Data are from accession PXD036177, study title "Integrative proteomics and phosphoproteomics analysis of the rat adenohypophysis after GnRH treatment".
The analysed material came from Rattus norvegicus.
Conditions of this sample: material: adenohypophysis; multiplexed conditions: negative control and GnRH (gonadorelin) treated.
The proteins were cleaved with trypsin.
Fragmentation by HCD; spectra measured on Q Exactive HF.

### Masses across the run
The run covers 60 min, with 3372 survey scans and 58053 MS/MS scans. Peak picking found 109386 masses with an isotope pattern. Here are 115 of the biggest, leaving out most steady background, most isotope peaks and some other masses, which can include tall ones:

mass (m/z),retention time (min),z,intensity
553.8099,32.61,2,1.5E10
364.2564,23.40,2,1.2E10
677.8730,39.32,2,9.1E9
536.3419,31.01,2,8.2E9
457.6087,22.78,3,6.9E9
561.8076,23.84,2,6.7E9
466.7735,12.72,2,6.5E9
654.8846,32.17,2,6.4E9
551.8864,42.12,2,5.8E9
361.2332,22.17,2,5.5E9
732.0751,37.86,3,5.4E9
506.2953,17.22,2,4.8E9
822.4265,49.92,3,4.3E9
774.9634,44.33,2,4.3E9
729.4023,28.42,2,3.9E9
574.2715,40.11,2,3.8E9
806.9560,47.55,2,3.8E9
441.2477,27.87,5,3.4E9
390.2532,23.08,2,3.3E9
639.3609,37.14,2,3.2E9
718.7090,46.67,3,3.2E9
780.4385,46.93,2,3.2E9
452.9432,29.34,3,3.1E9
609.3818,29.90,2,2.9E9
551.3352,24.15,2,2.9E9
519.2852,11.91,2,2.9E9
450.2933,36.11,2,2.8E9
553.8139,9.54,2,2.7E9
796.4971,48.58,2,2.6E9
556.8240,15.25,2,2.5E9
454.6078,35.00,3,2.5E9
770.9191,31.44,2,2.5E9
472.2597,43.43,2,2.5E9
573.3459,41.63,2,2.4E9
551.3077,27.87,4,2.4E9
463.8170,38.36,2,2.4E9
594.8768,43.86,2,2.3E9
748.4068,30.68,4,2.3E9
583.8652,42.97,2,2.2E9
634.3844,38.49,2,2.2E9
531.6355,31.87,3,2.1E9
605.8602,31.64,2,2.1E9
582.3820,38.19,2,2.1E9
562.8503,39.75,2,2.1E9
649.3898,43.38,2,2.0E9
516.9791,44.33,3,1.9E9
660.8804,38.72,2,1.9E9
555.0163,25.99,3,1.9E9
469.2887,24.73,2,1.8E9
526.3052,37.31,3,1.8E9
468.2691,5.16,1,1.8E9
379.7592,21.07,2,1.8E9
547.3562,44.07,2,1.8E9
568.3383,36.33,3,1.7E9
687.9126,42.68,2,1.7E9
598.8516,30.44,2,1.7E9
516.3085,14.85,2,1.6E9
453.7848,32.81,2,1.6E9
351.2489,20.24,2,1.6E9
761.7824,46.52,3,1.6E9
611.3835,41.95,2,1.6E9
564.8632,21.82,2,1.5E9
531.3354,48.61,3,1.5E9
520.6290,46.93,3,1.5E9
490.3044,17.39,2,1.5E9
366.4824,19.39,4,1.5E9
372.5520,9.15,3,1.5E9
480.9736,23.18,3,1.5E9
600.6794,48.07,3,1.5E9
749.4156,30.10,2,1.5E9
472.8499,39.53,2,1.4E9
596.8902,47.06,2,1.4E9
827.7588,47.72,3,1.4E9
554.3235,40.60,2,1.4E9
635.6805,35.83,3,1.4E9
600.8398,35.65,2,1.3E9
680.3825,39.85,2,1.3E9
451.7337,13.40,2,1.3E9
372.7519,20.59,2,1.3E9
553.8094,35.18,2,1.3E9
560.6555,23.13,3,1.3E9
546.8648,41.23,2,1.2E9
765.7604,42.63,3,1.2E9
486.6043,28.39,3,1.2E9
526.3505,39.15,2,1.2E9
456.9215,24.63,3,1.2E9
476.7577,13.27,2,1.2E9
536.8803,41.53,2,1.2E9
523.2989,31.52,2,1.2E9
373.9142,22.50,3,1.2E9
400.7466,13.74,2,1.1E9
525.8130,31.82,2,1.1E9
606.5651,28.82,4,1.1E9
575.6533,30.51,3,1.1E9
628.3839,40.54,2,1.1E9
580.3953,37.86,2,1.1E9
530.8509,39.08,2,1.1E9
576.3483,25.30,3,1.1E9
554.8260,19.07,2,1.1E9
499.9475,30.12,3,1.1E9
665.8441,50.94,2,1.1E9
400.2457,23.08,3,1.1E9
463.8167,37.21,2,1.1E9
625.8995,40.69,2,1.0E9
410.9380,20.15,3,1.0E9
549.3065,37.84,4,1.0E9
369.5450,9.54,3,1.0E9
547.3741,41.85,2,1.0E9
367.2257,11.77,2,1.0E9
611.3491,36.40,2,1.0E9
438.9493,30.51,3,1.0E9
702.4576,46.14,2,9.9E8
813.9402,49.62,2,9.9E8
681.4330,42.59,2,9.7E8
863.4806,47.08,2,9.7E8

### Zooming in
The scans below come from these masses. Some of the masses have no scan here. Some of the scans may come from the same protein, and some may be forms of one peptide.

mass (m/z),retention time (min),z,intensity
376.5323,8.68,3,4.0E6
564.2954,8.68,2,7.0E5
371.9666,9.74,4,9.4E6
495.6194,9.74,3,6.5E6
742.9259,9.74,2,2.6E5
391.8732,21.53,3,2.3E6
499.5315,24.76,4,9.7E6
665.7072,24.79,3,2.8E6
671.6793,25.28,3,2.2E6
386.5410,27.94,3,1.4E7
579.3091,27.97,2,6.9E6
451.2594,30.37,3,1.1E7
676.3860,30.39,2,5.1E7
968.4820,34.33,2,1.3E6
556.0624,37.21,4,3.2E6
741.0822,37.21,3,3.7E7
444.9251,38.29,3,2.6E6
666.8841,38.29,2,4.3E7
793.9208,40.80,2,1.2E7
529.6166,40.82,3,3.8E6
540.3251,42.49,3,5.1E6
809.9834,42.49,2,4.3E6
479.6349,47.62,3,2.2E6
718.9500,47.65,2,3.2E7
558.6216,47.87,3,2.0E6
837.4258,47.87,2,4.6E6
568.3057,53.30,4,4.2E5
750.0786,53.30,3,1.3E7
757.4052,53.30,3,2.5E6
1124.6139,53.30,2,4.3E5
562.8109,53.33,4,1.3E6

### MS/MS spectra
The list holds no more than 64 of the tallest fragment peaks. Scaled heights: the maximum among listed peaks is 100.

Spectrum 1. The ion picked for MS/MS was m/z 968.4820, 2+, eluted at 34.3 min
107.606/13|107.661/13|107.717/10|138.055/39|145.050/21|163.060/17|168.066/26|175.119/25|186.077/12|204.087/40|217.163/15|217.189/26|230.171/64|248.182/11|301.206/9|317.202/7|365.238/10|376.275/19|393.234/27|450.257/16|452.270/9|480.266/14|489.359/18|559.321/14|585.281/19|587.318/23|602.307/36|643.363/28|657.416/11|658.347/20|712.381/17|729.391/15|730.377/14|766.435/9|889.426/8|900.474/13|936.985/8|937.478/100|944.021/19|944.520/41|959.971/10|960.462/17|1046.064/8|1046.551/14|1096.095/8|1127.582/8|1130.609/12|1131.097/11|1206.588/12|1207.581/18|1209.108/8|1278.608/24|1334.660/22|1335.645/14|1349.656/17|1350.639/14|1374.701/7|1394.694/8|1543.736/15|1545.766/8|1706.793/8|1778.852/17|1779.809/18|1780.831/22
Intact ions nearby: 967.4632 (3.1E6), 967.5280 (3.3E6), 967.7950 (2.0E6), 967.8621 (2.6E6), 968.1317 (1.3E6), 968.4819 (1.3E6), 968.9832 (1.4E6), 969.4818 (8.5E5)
Identified fragments: y1 = 175.119, whole tag = 230.171, a1 = 365.238, b1 = 393.234, b2 = 450.257, a3 = 559.321, y5-NH3 = 585.281, b3 = 587.318, y5 = 602.307, b4 = 658.347, b5 = 729.391, y6 = 730.377, b6 = 889.426, y8 = 900.474, parent-NH3^2 = 959.971, b9 = 1206.588, y10 = 1207.581, y11 = 1278.608, b10 = 1334.660, y12 = 1349.656, y14 = 1543.736
Top candidate: (tmt)-YGHAAC(cam)FGLQPGC(cam)LR (prob. 99%)
Source protein: Thimet oligopeptidase (Thop1, P24155)

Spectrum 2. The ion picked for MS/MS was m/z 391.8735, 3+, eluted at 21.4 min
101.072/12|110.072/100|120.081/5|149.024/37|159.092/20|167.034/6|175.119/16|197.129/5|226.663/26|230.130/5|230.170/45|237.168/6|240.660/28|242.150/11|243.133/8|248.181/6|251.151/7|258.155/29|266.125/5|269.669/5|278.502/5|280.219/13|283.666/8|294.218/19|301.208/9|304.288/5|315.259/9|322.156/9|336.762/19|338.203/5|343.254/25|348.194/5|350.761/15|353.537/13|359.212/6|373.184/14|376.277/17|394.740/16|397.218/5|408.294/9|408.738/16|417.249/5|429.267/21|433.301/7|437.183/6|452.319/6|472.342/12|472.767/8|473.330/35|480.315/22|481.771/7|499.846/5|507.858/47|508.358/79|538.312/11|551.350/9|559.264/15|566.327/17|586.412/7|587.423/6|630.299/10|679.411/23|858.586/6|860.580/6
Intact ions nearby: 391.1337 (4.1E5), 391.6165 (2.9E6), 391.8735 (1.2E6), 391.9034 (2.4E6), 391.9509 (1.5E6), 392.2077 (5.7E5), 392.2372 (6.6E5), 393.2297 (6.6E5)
Identified fragments: imm(H) = 110.072, imm(W) = 159.092, y1 = 175.119, whole tag = 230.170, b2^2 = 240.660, y2-CH4SO = 258.155, a1 = 315.259, y2 = 322.156, b1 = 343.254, y3-CH4SO = 373.184, y3 = 437.183, a2 = 452.319, b2 = 480.315, b3 = 551.350, y4-CH4SO = 559.264, y5-CH4SO = 630.299
Top candidate: (tmt)-IHAWDM(ox)R (prob. 99%)
Source protein: Thimet oligopeptidase (Thop1, P24155)

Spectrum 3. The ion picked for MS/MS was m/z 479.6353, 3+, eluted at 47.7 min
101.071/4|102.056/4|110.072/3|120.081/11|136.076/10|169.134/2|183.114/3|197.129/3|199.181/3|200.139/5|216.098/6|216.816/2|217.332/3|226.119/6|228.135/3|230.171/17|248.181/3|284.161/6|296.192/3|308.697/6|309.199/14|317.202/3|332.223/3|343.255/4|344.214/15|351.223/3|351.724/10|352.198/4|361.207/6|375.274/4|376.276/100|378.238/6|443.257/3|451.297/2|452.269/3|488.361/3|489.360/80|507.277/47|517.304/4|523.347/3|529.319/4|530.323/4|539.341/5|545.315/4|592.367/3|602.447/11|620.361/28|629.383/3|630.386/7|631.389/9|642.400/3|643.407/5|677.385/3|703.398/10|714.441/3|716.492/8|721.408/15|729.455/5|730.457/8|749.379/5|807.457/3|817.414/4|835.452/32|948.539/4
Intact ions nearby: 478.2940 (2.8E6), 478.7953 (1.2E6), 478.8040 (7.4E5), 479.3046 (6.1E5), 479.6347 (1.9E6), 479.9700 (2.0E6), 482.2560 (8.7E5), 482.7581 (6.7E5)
Identified fragments: imm(Y) = 136.076, int. NL-CO = 200.139, int. TN = 216.098, int. NL = 228.135, whole tag = 230.171, b1 = 344.214, y1 = 376.276, y2 = 489.360, b2 = 507.277, a3 = 592.367, y3 = 602.447, b3 = 620.361, b4-H2O = 703.398, y4 = 716.492, b4 = 721.408, a5 = 807.457, b5 = 835.452, b6 = 948.539
Top candidate: (tmt)-NYLTNLLK(tmt) (prob. 99%)
Source protein: Cullin-1 (Cul1, A0A8I5Y0H0)

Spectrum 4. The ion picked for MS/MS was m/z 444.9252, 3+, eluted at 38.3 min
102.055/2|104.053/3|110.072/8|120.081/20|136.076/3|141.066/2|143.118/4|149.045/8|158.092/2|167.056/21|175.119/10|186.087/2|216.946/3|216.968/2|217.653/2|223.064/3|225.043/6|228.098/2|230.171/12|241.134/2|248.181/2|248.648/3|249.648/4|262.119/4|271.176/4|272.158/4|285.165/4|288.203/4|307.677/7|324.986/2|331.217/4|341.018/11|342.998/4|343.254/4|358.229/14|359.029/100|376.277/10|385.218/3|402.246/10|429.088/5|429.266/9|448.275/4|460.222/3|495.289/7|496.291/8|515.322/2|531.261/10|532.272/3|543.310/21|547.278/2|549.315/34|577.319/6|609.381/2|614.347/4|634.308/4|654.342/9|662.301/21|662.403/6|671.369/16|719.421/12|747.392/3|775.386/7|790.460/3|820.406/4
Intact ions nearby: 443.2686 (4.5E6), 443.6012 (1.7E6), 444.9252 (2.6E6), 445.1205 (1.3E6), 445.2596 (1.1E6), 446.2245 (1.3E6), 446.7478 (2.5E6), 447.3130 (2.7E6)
Identified fragments: imm(F) = 120.081, y1-NH3 = 158.092, y1 = 175.119, whole tag = 230.171, y2-NH3 = 271.176, y2 = 288.203, b1 = 358.229, y3-NH3 = 385.218, y3 = 402.246, b2 = 429.266, b3 = 543.310, y4 = 549.315, b4 = 614.347, b5-NH3 = 654.342, y5 = 662.403, b5 = 671.369, y6 = 719.421, y7 = 790.460
Top candidate: (tmt)-QANAGLFNLR (prob. 99%)
Source protein: Thimet oligopeptidase (Thop1, P24155)

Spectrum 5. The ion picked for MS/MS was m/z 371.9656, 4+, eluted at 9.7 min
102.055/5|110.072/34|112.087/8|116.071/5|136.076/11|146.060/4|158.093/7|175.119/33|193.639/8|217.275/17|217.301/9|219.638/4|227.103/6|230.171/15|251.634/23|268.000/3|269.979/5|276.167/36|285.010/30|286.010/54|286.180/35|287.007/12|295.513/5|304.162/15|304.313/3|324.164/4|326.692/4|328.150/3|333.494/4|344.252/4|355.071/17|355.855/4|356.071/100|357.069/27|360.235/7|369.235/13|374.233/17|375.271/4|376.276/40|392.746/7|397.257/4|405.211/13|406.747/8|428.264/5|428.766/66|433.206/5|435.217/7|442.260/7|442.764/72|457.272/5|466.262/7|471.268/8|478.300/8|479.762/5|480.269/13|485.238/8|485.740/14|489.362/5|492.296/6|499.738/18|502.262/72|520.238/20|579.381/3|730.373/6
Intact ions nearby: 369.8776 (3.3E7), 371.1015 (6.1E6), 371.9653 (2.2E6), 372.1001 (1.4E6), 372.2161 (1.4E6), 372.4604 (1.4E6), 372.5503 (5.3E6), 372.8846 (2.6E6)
Identified fragments: imm(E) = 102.055, imm(H) = 110.072, imm(R-NH3) = 112.087, y1-NH3 = 158.093, y1 = 175.119, whole tag = 230.171, y4^2 = 251.634, y2 = 276.167, b3^3 = 295.513, int. PET = 328.150, b2^2 = 374.233, y3 = 405.211, b3^2 = 442.764, y4-NH3 = 485.238, b4^2 = 492.296, y4 = 502.262
Top candidate: (tmt)-K(tmt)C(cam)HVPETR (prob. 99%)
Source protein: Thimet oligopeptidase (Thop1, P24155)

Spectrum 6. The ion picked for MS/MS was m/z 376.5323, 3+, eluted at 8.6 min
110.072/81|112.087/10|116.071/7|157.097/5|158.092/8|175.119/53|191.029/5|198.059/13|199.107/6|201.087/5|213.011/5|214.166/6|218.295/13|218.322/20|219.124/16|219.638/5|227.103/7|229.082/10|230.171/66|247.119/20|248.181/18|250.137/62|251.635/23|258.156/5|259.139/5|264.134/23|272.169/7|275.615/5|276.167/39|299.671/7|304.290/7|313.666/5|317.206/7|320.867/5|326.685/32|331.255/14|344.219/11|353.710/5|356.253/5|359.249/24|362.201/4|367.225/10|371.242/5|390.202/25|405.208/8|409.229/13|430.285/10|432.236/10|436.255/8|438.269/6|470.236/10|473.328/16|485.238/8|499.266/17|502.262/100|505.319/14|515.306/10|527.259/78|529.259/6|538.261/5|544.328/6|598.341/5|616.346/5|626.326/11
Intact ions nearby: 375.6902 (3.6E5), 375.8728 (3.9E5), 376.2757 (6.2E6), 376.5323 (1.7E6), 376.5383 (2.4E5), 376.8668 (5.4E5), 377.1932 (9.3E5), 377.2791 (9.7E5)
Against scan 5, the neutral mass is about 357.26 Da lighter. The peaks in common include that scan's y1, y2, y3, y4 and y4^2. Shifted by that mass, divided by the ion's charge: scan 5's b3^2 to 264.134 (b2^2 here), b4^2 to 313.666 (b3^2 here).
Identified fragments: imm(H) = 110.072, imm(R-NH3) = 112.087, y1-NH3 = 158.092, y1 = 175.119, int. PE-CO = 199.107, int. PE = 227.103, whole tag = 230.171, y4^2 = 251.635, y2-H2O = 258.156, y2-NH3 = 259.139, b2^2 = 264.134, y2 = 276.167, b3^2 = 313.666, b1 = 390.202, y3 = 405.208, y4-NH3 = 485.238, a2 = 499.266, y4 = 502.262, b2 = 527.259, b3 = 626.326
Top candidate: (tmt)-C(cam)HVPETR (prob. 99%)
Source protein: Thimet oligopeptidase (Thop1, P24155)

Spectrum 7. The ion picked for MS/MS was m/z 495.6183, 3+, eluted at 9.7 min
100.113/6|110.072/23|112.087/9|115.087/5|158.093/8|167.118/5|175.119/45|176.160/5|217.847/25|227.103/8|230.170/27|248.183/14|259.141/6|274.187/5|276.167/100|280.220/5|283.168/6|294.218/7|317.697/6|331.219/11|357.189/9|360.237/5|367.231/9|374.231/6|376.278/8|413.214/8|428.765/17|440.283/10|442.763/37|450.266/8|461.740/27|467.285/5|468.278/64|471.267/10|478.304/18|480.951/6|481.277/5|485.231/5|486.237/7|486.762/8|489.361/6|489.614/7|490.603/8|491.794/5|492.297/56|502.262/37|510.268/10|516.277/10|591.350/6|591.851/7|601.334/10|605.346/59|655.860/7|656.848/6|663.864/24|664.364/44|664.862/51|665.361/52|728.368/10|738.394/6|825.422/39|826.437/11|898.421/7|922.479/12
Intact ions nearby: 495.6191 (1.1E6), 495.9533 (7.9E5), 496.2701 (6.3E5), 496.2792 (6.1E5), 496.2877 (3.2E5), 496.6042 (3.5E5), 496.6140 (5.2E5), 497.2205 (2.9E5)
Same neutral mass as scan 5, at another charge and at about the same time. Shared peaks include that scan's b2^2, b3^2, b4^2, y1, y2 and y4.
Identified fragments: imm(H) = 110.072, imm(R-NH3) = 112.087, y1-NH3 = 158.093, y1 = 175.119, whole tag = 230.170, y2-NH3 = 259.141, y2 = 276.167, b1^2 = 294.218, b2^2 = 374.231, b3^2 = 442.763, y4-NH3 = 485.231, parent-H2O^3 = 489.614, b4^2 = 492.297, y4 = 502.262, y5 = 601.334, b6^2 = 605.346, y6 = 738.394, y7 = 898.421
Top candidate: (tmt)-K(tmt)C(cam)HVPETR (prob. 99%)
Source protein: Thimet oligopeptidase (Thop1, P24155)

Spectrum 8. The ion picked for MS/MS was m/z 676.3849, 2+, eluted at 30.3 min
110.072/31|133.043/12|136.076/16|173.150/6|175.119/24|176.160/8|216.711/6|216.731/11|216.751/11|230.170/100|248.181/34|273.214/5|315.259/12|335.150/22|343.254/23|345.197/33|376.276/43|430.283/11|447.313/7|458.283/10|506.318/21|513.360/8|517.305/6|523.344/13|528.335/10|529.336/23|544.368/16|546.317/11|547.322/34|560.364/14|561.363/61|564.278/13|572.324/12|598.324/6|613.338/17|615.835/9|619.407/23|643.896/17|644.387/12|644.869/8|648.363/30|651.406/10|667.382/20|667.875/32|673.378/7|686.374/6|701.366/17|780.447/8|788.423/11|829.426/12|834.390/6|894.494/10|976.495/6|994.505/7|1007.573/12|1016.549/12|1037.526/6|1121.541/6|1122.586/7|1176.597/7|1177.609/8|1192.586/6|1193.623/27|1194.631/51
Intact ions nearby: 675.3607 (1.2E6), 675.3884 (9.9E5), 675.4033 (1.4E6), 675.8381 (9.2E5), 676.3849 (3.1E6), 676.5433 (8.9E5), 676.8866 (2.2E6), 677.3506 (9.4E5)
Identified fragments: whole tag = 230.170, b1 = 345.197, y1 = 376.276, a2 = 430.283, b2 = 458.283, y2-NH3 = 506.318, y2 = 523.344, b3 = 572.324, y3 = 651.406, parent-H2O^2 = 667.382, parent-NH3^2 = 667.875, b4 = 701.366, y4 = 780.447, b5 = 829.426, y5 = 894.494, b6 = 976.495, y6 = 1007.573
Top candidate: (tmt)-DLNEQFK(tmt) (prob. 99%)
Source protein: Cullin-1 (Cul1, A0A8I5Y0H0)

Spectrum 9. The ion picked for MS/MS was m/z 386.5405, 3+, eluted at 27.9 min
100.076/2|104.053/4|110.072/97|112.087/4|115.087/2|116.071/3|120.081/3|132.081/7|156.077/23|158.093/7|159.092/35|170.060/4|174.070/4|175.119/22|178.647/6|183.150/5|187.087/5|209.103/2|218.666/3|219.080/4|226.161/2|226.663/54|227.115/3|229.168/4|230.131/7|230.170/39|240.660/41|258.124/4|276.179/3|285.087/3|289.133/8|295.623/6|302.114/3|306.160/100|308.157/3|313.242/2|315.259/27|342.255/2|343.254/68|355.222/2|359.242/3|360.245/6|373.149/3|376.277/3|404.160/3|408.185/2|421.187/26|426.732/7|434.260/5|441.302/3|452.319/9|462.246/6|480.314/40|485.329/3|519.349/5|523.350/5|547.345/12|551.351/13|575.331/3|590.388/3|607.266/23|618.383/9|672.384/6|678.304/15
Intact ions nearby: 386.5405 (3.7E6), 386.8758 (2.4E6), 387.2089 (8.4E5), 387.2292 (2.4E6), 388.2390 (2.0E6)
Against scan 2, the neutral mass is about 16.00 Da lighter. The peaks in common include scan 2's b1, b2, b2^2, b3 and y1. Shifted by that mass: scan 2's y2 to 306.160, y3 to 421.187.
Identified fragments: imm(M) = 104.053, imm(H) = 110.072, imm(R-NH3) = 112.087, y1-NH3 = 158.093, imm(W) = 159.092, y1 = 175.119, int. HA = 209.103, int. AW-CO = 230.131, whole tag = 230.170, b2^2 = 240.660, int. AW = 258.124, b3^2 = 276.179, y2-NH3 = 289.133, y4-NH3^2 = 295.623, int. WD = 302.114, y2 = 306.160, a1 = 315.259, b1 = 343.254, int. AWD = 373.149, y3-NH3 = 404.160, y6^2 = 408.185, y3 = 421.187, b5^2 = 426.732, a2 = 452.319, b2 = 480.314, b3 = 551.351, y4 = 607.266, y5 = 678.304
Top candidate: (tmt)-IHAWDMR (prob. 99%)
Source protein: Thimet oligopeptidase (Thop1, P24155)

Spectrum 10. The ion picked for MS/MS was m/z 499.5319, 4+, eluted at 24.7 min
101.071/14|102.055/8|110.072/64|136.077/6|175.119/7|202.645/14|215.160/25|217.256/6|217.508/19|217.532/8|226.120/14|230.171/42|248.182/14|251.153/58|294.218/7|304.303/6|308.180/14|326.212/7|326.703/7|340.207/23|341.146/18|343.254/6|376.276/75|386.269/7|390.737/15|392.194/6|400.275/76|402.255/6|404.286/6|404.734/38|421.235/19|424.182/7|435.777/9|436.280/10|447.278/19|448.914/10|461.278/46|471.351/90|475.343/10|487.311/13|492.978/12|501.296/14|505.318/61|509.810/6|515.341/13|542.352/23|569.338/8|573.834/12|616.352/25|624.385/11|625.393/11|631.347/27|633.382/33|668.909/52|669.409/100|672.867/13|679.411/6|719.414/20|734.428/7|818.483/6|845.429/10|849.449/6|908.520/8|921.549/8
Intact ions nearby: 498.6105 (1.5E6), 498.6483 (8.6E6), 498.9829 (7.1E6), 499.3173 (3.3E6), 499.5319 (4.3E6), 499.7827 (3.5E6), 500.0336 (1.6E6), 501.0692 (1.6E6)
Identified fragments: imm(Q) = 101.071, imm(E) = 102.055, imm(H) = 110.072, int. PQ = 226.120, whole tag = 230.171, b2^2 = 251.153, b7^3 = 340.207, int. PQD = 341.146, y1 = 376.276, b1 = 386.269, b5^2 = 404.734, b9^3 = 421.235, b6^2 = 461.278, y2-H2O = 487.311, b2 = 501.296, y2 = 505.318, b7^2 = 509.810, b8^2 = 573.834, y3-NH3 = 616.352, b9^2 = 631.347, y3 = 633.382, b10-H2O^2 = 672.867, y4 = 734.428, y5 = 849.449, b6 = 921.549
Top candidate: (tmt)-RN(deam)GLHLPQDTQEK(tmt) (prob. 99%)
Source protein: Thimet oligopeptidase (Thop1, P24155)

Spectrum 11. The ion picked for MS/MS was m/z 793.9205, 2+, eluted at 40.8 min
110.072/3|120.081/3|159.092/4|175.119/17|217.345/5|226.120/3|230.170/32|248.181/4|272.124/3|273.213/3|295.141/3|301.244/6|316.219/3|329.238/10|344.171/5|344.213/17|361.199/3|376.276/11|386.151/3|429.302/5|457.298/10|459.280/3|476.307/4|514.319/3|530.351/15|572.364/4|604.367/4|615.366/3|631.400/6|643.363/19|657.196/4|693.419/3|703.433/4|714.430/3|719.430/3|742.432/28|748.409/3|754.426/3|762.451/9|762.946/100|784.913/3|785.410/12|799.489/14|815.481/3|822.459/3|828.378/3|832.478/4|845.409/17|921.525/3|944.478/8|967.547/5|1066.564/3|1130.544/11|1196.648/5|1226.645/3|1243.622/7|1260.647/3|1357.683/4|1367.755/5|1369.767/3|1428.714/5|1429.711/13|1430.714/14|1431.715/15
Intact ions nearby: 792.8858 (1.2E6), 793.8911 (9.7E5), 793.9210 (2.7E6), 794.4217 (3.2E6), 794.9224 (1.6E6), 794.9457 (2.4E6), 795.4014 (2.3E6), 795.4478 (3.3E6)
Identified fragments: imm(W) = 159.092, y1 = 175.119, whole tag = 230.170, a1 = 316.219, y2-NH3 = 344.171, b1 = 344.213, y2 = 361.199, int. PQC(cam) = 386.151, a2 = 429.302, b2 = 457.298, b3 = 514.319, a4 = 615.366, b4 = 643.363, b5 = 742.432, parent-H2O^2 = 784.913, parent-NH3^2 = 785.410, b6-NH3 = 822.459, y6-NH3 = 828.378, y6 = 845.409, y7 = 944.478, b7 = 967.547, y9 = 1130.544, b9 = 1226.645, y10 = 1243.622
Top candidate: (tmt)-NLGEVPQC(cam)VWR (prob. 99%)
Source protein: Leucine rich repeat containing 40 (Lrrc40, A0A8I6GL58)

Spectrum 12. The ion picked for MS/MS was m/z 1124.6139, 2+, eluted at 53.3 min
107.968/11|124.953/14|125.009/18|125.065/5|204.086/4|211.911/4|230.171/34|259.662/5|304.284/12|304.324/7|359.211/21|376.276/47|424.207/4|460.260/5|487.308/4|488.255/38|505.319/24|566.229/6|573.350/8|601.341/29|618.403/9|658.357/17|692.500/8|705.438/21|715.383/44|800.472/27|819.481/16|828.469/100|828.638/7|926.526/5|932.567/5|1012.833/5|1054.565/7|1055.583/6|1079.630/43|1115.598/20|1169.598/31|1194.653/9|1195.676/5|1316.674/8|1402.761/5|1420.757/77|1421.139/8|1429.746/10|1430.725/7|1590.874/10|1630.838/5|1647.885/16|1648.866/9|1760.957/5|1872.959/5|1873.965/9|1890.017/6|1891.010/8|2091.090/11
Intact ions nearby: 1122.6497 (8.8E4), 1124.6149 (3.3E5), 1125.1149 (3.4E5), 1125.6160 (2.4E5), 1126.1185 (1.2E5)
Identified fragments: whole tag = 230.171, b1 = 359.211, y1 = 376.276, a2 = 460.260, y2-H2O = 487.308, b2 = 488.255, y2 = 505.319, a3 = 573.350, b3 = 601.341, y3 = 618.403, b4 = 658.357, y4 = 705.438, b5 = 715.383, a6 = 800.472, y5 = 819.481, b6 = 828.469, y6 = 932.567, b8 = 1054.565, y7 = 1079.630, parent-H2O^2 = 1115.598, b9 = 1169.598, y8 = 1194.653, b10 = 1316.674, y10-H2O = 1402.761, y10 = 1420.757, b11 = 1429.746, y12 = 1590.874, b13 = 1630.838, y13 = 1647.885, y14 = 1760.957, b15 = 1872.959, b15 iso1 = 1873.965, y15 = 1890.017, y15 iso1 = 1891.010
Top candidate: (tmt)-EELGGLPEDFLNSLEK(tmt) (prob. 99%)
Source protein: Thimet oligopeptidase (Thop1, P24155)

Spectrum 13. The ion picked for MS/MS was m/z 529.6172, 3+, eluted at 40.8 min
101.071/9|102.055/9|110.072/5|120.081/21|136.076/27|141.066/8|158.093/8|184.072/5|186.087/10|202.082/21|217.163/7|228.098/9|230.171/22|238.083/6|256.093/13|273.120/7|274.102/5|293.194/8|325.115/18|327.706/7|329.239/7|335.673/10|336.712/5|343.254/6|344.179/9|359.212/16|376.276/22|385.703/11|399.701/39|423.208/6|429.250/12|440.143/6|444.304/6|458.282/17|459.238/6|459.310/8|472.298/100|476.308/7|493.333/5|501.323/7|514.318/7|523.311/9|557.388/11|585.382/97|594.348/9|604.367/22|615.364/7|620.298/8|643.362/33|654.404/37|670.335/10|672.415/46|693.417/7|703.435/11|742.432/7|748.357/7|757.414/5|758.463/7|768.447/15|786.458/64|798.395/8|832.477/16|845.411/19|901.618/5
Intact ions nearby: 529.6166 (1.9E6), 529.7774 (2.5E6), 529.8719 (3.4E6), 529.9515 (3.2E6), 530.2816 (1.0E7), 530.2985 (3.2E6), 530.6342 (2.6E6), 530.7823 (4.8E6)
Same neutral mass as scan 11, in a different charge state and at about the same time. Shared peaks include scan 11's b3, b4, b5 and y6.
Identified fragments: imm(Q) = 101.071, imm(E) = 102.055, y1-NH3 = 158.093, whole tag = 230.171, y6^2 = 423.208, b3 = 514.318, a4 = 615.364, y4 = 620.298, b4 = 643.362, b5 = 742.432, y5 = 748.357, y6 = 845.411
Top candidate: (tmt)-NLGEVPQC(cam)VWR (prob. 90%)
Source protein: Leucine rich repeat containing 40 (Lrrc40, A0A8I6GL58)

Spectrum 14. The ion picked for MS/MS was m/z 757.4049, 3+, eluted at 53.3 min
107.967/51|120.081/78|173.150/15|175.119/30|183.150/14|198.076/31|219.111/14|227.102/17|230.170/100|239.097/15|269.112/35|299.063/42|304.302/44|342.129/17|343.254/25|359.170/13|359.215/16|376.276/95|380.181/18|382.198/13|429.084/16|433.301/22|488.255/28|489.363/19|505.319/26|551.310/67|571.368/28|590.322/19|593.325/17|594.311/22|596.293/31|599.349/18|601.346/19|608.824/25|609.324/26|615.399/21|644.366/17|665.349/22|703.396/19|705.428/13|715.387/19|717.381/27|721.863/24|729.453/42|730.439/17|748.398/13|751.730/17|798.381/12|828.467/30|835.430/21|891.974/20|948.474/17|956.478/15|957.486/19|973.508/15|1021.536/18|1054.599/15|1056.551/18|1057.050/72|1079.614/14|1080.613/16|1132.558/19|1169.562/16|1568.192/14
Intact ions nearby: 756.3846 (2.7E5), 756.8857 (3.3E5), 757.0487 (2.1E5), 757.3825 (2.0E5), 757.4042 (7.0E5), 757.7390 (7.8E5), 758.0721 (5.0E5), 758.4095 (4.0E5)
Compared with scan 12, this peptide measures about 21.98 Da heavier. Recurring here: scan 12's b2, b3, b5, b6, y1, y2, y4 and y7.
Identified fragments: imm(F) = 120.081, whole tag = 230.170, b1 = 359.215, y1 = 376.276, b2 = 488.255, y2 = 505.319, b3 = 601.346, y8^2 = 608.824, y8^2 iso1 = 609.324, y4 = 705.428, b5 = 715.387, y10^2 = 721.863, parent-NH3^3 = 751.730, b6 = 828.467, y13^2 = 835.430, y14^2 = 891.974, y15^2 = 956.478, y7 = 1079.614, y7 iso1 = 1080.613
Top candidate: (tmt)-EELGGLPEDFLNSLEK(tmt) with a sodium ion in place of a proton (+21.982 Da); the site is not settled (prob. 90%)
Source protein: Thimet oligopeptidase (Thop1, P24155)

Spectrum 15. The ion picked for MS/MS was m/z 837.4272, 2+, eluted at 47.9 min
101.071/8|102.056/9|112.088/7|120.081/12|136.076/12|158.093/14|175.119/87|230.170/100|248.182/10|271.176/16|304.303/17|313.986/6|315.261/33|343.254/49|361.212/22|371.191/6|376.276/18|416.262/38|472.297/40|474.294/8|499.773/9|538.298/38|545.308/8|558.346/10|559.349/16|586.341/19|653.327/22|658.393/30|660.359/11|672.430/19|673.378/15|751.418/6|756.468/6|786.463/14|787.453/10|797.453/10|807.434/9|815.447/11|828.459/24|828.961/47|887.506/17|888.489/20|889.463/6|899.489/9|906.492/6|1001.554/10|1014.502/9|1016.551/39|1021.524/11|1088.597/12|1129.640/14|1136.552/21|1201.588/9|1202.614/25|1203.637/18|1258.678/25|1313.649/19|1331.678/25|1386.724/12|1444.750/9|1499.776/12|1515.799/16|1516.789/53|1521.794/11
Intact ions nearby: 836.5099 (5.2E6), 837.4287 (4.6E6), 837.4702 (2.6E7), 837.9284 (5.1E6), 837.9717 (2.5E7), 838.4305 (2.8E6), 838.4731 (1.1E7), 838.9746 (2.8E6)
Identified fragments: imm(E) = 102.056, imm(R-NH3) = 112.088, imm(F) = 120.081, imm(Y) = 136.076, y1-NH3 = 158.093, y1 = 175.119, whole tag = 230.170, b1 = 361.212, b2 = 474.294, y4 = 538.298, y5 = 653.327, b4 = 660.359, b5 = 807.434, b6-H2O = 888.489, b6 = 906.492, y8 = 1014.502, b7 = 1021.524, b8 = 1136.552, y11 = 1313.649
Top candidate: (tmt)-MLGEFVDDYTVR (prob. 99%)
Source protein: Proteasome (Prosome, macropain) 26S subunit, non-ATPase, 14 (Psmd14, A0A0G2JZJ1)

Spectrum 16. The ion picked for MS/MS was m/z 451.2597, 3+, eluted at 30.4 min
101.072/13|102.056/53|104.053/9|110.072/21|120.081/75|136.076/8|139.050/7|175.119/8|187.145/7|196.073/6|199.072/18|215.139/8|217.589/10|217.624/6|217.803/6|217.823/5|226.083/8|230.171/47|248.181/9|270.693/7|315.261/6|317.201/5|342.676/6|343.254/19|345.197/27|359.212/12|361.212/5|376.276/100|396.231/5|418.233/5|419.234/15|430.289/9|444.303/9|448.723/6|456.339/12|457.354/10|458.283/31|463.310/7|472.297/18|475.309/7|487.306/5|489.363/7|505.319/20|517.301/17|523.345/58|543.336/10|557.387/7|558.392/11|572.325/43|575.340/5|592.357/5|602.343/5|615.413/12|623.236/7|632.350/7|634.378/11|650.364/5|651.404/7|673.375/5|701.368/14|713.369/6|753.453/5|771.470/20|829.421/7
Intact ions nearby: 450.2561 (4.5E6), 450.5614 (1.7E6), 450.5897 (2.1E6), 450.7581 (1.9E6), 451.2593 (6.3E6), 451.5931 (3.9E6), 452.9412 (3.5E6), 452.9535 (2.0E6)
Same neutral mass as scan 8, in a different charge state and at about the same time. The peaks in common include that scan's b1, b2, b3, b4, b5, y1, y2 and y3.
Identified fragments: imm(Q) = 101.072, imm(E) = 102.056, imm(F) = 120.081, whole tag = 230.171, a1 = 317.201, b1 = 345.197, y1 = 376.276, a2 = 430.289, b2 = 458.283, y2 = 523.345, b3 = 572.325, y3-NH3 = 634.378, y3 = 651.404, a4 = 673.375, b4 = 701.368, b5 = 829.421
Top candidate: (tmt)-DLNEQFK(tmt) (prob. 98%)
Source protein: Cullin-1 (Cul1, A0A8I5Y0H0)

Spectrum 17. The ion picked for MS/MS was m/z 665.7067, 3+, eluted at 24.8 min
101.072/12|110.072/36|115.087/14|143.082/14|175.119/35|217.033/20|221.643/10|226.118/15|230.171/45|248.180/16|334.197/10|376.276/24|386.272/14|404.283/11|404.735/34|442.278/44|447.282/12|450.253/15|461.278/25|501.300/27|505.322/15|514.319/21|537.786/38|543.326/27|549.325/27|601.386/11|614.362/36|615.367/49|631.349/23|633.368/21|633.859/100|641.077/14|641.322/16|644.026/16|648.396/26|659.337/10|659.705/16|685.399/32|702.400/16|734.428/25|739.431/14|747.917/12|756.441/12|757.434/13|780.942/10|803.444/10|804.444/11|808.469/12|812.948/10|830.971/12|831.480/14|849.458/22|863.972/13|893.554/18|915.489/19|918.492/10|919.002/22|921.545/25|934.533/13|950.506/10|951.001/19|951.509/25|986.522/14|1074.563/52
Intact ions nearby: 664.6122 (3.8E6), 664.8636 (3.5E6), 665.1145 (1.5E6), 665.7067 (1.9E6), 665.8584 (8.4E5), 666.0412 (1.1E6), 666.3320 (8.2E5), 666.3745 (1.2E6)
The same neutral mass as scan 10, in a different charge state and at about the same time. Recurring here: that scan's b5^2, b6, b6^2, b9^2, y1, y2, y4 and y5.
Identified fragments: imm(Q) = 101.072, imm(H) = 110.072, whole tag = 230.171, y1 = 376.276, b1 = 386.272, b5^2 = 404.735, b6^2 = 461.278, b2 = 501.300, y2 = 505.322, y7^2 = 537.786, y3-H2O = 615.367, b9^2 = 631.349, parent-H2O^3 = 659.705, y4 = 734.428, y11^2 = 747.917, b5 = 808.469, y5 = 849.458, a6 = 893.554, b6 = 921.545, y7 = 1074.563
Top candidate: (tmt)-RN(deam)GLHLPQDTQEK(tmt) (prob. 99%)
Source protein: Thimet oligopeptidase (Thop1, P24155)

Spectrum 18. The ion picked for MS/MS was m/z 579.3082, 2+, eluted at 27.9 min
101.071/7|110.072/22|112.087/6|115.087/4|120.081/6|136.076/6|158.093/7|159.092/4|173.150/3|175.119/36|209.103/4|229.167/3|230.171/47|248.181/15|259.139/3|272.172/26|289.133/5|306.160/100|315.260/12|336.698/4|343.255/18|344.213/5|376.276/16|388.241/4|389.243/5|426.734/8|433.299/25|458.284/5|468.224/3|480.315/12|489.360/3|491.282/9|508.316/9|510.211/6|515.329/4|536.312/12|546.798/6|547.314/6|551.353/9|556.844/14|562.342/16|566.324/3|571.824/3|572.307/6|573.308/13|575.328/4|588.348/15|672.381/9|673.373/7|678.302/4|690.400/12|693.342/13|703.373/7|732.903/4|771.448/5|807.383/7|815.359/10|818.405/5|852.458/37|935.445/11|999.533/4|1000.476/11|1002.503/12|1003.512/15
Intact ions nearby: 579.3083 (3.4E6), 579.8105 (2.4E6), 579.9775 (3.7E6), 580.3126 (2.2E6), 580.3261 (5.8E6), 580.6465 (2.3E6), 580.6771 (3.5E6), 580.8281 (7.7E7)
The same neutral mass as scan 9, at another charge and at about the same time. Shared peaks include that scan's b1, b2, b3, b5^2, y1, y2 and y5.
Identified fragments: imm(H) = 110.072, imm(R-NH3) = 112.087, y1-NH3 = 158.093, imm(W) = 159.092, y1 = 175.119, whole tag = 230.171, y2-NH3 = 289.133, y2 = 306.160, a1 = 315.260, b1 = 343.255, b5^2 = 426.734, b2 = 480.315, int. HAWD = 510.211, b3 = 551.353, y5 = 678.302, y6 = 815.359, b5 = 852.458
Top candidate: (tmt)-IHAWDMR (prob. 95%)
Source protein: Thimet oligopeptidase (Thop1, P24155)
Another precursor seems to contribute: (tmt)-NFSDNQLQEGK(tmt)/3 at m/z 579.98, with y1 = 376.276, y2 = 433.299, b2 = 491.282, y3 = 562.342, y4 = 690.400, b4 = 693.342, b5 = 807.383, b6 = 935.445

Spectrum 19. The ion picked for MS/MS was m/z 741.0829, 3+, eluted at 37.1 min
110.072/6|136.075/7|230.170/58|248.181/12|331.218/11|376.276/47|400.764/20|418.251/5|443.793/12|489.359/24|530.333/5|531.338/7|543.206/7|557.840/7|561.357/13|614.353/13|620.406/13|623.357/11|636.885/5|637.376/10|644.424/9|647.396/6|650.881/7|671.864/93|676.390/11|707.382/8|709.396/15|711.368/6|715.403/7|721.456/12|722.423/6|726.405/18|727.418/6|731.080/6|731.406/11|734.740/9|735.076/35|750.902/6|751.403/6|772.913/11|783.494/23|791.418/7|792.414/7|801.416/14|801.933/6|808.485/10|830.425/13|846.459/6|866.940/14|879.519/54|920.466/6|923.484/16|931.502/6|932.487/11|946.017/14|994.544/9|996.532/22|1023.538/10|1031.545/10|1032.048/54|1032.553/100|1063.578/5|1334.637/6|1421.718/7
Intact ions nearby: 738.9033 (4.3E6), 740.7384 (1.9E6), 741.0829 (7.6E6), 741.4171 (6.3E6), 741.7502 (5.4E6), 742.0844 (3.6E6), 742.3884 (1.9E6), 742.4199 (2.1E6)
Identified fragments: whole tag = 230.170, b1 = 331.218, y1 = 376.276, b5^2 = 400.764, b2 = 418.251, y2 = 489.359, b3 = 531.338, int. PGGSED = 543.206, b10^2 = 614.353, y3 = 620.406, b4 = 644.424, b11^2 = 671.864, b12^2 = 707.382, y12^2 = 711.368, y4 = 721.456, parent-H2O^3 = 735.076, b13^2 = 750.902, b13^2 iso1 = 751.403, b5-NH3 = 783.494, b14-H2O^2 = 792.414, b14^2 = 801.416, y5 = 808.485, b15^2 = 866.940, y6 = 879.519, b16^2 = 923.484, y16^2 = 946.017, y7 = 994.544, y12 = 1421.718
Top candidate: (tmt)-TSILRPGGSEDASTMLK(tmt) (prob. 99%)
Source protein: Thimet oligopeptidase (Thop1, P24155)

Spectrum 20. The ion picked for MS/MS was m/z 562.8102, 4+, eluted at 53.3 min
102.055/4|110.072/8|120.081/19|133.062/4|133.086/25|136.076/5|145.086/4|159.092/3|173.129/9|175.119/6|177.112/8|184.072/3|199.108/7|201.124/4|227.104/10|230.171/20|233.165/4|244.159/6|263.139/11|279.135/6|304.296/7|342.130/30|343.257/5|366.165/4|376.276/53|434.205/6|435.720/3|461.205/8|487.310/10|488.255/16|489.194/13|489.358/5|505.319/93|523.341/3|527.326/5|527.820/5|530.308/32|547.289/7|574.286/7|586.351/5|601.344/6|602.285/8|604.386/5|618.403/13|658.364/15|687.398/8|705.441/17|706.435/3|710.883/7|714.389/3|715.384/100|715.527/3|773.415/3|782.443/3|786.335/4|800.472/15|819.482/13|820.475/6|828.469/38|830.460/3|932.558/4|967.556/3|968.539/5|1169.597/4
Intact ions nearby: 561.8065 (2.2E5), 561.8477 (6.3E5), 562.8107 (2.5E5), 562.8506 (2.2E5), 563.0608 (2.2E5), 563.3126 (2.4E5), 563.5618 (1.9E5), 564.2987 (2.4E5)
The same neutral mass as scan 12, at another charge and at about the same time. Recurring here: scan 12's b6, b9, y1, y2, y3, y4, y5 and y6.
Identified fragments: imm(E) = 102.055, imm(F) = 120.081, int. SL-CO = 173.129, int. PE-CO = 199.108, int. SL = 201.124, int. PE = 227.104, whole tag = 230.171, y2-H2O^2 = 244.159, int. PED = 342.130, y1 = 376.276, y2-H2O = 487.310, b2 = 488.255, y2 = 505.319, b3 = 601.344, int. PEDFL = 602.285, y3 = 618.403, b4 = 658.364, y4 = 705.441, y10^2 = 710.883, b5 = 715.384, a6 = 800.472, y5 = 819.482, b6 = 828.469, y6 = 932.558, b9 = 1169.597
Top candidate: (tmt)-EELGGLPEDFLNSLEK(tmt) (prob. 99%)
Source protein: Thimet oligopeptidase (Thop1, P24155)

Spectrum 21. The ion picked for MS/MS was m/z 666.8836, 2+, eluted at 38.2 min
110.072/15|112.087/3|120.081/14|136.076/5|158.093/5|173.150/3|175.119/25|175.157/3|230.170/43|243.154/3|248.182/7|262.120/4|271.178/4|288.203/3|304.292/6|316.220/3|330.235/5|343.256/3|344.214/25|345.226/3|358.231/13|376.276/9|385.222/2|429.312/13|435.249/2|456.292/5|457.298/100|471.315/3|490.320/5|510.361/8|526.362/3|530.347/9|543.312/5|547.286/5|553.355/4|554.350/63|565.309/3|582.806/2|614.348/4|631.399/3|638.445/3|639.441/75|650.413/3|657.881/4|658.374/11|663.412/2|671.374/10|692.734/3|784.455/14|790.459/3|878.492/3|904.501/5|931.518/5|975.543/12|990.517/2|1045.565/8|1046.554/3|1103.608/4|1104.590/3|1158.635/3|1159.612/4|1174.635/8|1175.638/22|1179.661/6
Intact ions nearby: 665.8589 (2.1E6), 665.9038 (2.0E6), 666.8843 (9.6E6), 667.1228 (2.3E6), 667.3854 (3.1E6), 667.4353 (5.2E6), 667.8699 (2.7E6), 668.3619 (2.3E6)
The same neutral mass as scan 4, in a different charge state and at about the same time. The peaks in common include that scan's b1, b3, b4, b5, y1, y2 and y7.
Identified fragments: imm(R-NH3) = 112.087, imm(F) = 120.081, y1-NH3 = 158.093, y1 = 175.119, whole tag = 230.170, y2-NH3 = 271.178, y2 = 288.203, a1 = 330.235, b1 = 358.231, y3-NH3 = 385.222, b3 = 543.312, b4 = 614.348, parent-H2O^2 = 657.881, parent-NH3^2 = 658.374, b5 = 671.374, b6 = 784.455, y7 = 790.459, y8 = 904.501, b7 = 931.518, y9 = 975.543, b8 = 1045.565, b9 = 1158.635
Top candidate: (tmt)-QANAGLFNLR (prob. 99%)
Source protein: Thimet oligopeptidase (Thop1, P24155)

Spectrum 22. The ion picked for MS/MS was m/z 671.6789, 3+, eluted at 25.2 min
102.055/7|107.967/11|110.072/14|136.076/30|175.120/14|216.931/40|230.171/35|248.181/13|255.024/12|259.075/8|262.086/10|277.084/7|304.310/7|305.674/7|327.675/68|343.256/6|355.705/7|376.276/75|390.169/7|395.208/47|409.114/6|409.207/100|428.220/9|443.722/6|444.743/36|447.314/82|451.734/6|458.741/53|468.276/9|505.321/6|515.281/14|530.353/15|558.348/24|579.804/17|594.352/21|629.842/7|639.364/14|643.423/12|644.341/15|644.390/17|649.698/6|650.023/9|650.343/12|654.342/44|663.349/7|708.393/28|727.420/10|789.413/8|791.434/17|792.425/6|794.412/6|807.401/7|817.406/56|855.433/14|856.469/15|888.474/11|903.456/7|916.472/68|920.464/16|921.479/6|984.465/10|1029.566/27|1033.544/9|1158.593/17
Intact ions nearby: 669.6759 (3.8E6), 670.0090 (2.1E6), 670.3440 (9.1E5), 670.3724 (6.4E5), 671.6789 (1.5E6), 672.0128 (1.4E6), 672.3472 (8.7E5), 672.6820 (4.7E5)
Identified fragments: imm(E) = 102.055, imm(H) = 110.072, imm(Y) = 136.076, whole tag = 230.171, int. EM(ox)-H2O = 259.075, int. M(ox)N = 262.086, int. EM(ox) = 277.084, b4^2 = 327.675, y1 = 376.276, int. LEM(ox) = 390.169, b5^2 = 409.207, y5^2 = 428.220, y2 = 447.314, b6^2 = 458.741, b2 = 468.276, b7^2 = 515.281, y3-CH4SO = 530.353, b8^2 = 579.804, y3 = 594.352, y4-CH4SO = 644.390, parent-CH4SO^3 = 650.343, b4 = 654.342, y4 = 708.393, a5 = 789.413, y5-CH4SO = 791.434, b5 = 817.406, y5 = 855.433, a6 = 888.474, b6 = 916.472, y6 = 984.465, b7 = 1029.566, b8 = 1158.593
Top candidate: (tmt)-THADYVLEM(ox)NM(ox)AK(tmt) (prob. 99%)
Source protein: Thimet oligopeptidase (Thop1, P24155)

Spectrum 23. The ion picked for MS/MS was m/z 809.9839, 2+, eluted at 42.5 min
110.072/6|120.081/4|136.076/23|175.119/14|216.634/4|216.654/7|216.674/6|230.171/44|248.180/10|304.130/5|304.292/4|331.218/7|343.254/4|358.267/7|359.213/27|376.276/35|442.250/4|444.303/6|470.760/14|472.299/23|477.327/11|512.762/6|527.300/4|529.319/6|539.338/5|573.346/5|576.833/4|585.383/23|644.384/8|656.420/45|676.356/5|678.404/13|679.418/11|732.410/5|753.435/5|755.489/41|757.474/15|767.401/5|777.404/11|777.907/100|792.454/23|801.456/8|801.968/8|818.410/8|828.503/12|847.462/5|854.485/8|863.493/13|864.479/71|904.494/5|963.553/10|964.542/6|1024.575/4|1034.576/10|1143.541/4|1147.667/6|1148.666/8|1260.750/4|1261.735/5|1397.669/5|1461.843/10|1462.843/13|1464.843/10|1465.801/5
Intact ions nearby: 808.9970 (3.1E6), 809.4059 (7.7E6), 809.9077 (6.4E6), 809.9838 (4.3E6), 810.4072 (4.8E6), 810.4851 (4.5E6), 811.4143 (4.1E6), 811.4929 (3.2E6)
Identified fragments: imm(Y) = 136.076, whole tag = 230.171, a1 = 331.218, y1-H2O = 358.267, b1 = 359.213, y1 = 376.276, a2 = 444.303, b2 = 472.299, y2 = 539.338, b3 = 585.383, b4 = 656.420, b5 = 755.489, y5-NH3 = 847.462, y5 = 864.479, y6 = 963.553, y7 = 1034.576, y8 = 1147.667, y8 iso1 = 1148.666, y9 = 1260.750
Top candidate: (tmt)-ELLAVPNNYK(tmt) (prob. 99%)
Source protein: Phosphoserine aminotransferase (Psat1, A0A0G2KAC0)

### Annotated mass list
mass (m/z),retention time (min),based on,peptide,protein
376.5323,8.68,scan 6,(tmt)-C(cam)HVPETR,Thop1
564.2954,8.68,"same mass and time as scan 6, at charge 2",(tmt)-C(cam)HVPETR,Thop1
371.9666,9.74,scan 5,(tmt)-K(tmt)C(cam)HVPETR,Thop1
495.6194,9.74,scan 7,(tmt)-K(tmt)C(cam)HVPETR,Thop1
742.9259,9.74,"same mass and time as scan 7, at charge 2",(tmt)-K(tmt)C(cam)HVPETR,Thop1
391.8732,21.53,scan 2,(tmt)-IHAWDM(ox)R,Thop1
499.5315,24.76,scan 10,(tmt)-RN(deam)GLHLPQDTQEK(tmt),Thop1
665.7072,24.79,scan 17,(tmt)-RN(deam)GLHLPQDTQEK(tmt),Thop1
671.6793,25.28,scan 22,(tmt)-THADYVLEM(ox)NM(ox)AK(tmt),Thop1
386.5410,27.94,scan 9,(tmt)-IHAWDMR,Thop1
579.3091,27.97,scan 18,(tmt)-IHAWDMR,Thop1
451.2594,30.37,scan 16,(tmt)-DLNEQFK(tmt),Cul1
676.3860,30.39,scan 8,(tmt)-DLNEQFK(tmt),Cul1
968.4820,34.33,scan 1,(tmt)-YGHAAC(cam)FGLQPGC(cam)LR,Thop1
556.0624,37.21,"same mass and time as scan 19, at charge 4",(tmt)-TSILRPGGSEDASTMLK(tmt),Thop1
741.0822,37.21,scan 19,(tmt)-TSILRPGGSEDASTMLK(tmt),Thop1
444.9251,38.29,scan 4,(tmt)-QANAGLFNLR,Thop1
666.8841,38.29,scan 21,(tmt)-QANAGLFNLR,Thop1
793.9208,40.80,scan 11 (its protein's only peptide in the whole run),(tmt)-NLGEVPQC(cam)VWR,Lrrc40 (rests on one peptide)
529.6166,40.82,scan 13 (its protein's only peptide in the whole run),(tmt)-NLGEVPQC(cam)VWR,Lrrc40 (rests on one peptide)
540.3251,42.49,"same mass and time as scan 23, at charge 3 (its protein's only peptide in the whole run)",(tmt)-ELLAVPNNYK(tmt),Psat1 (rests on one peptide)
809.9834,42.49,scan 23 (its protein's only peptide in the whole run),(tmt)-ELLAVPNNYK(tmt),Psat1 (rests on one peptide)
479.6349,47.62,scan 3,(tmt)-NYLTNLLK(tmt),Cul1
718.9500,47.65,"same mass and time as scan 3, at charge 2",(tmt)-NYLTNLLK(tmt),Cul1
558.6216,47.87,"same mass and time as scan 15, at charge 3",(tmt)-MLGEFVDDYTVR,Psmd14
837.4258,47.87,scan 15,(tmt)-MLGEFVDDYTVR,Psmd14
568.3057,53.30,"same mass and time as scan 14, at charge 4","(tmt)-EELGGLPEDFLNSLEK(tmt) and a sodium ion in place of a proton (+21.982 Da), position not fixed by the fragments",Thop1
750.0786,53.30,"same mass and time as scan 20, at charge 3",(tmt)-EELGGLPEDFLNSLEK(tmt),Thop1
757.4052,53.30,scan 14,(tmt)-EELGGLPEDFLNSLEK(tmt) + a sodium ion in place of a proton (+21.982 Da) (site open),Thop1
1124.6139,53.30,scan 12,(tmt)-EELGGLPEDFLNSLEK(tmt),Thop1
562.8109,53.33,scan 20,(tmt)-EELGGLPEDFLNSLEK(tmt),Thop1

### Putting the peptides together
- Scans 1, 2, 4, 5, 6, 7, 9, 10, 12, 14, 17, 18, 19, 20, 21 and 22: 9 peptides of Thimet oligopeptidase (Thop1, P24155). These scans cover residues 151-163, 194-209, 230-237, 274-286, 332-338, 422-436, 544-553 and 643-659 of its 687 residues.
- Scans 3, 8 and 16: 2 peptides of Cullin-1 (Cul1, A0A8I5Y0H0). These scans cover residues 98-105 and 516-522 of its 777 residues.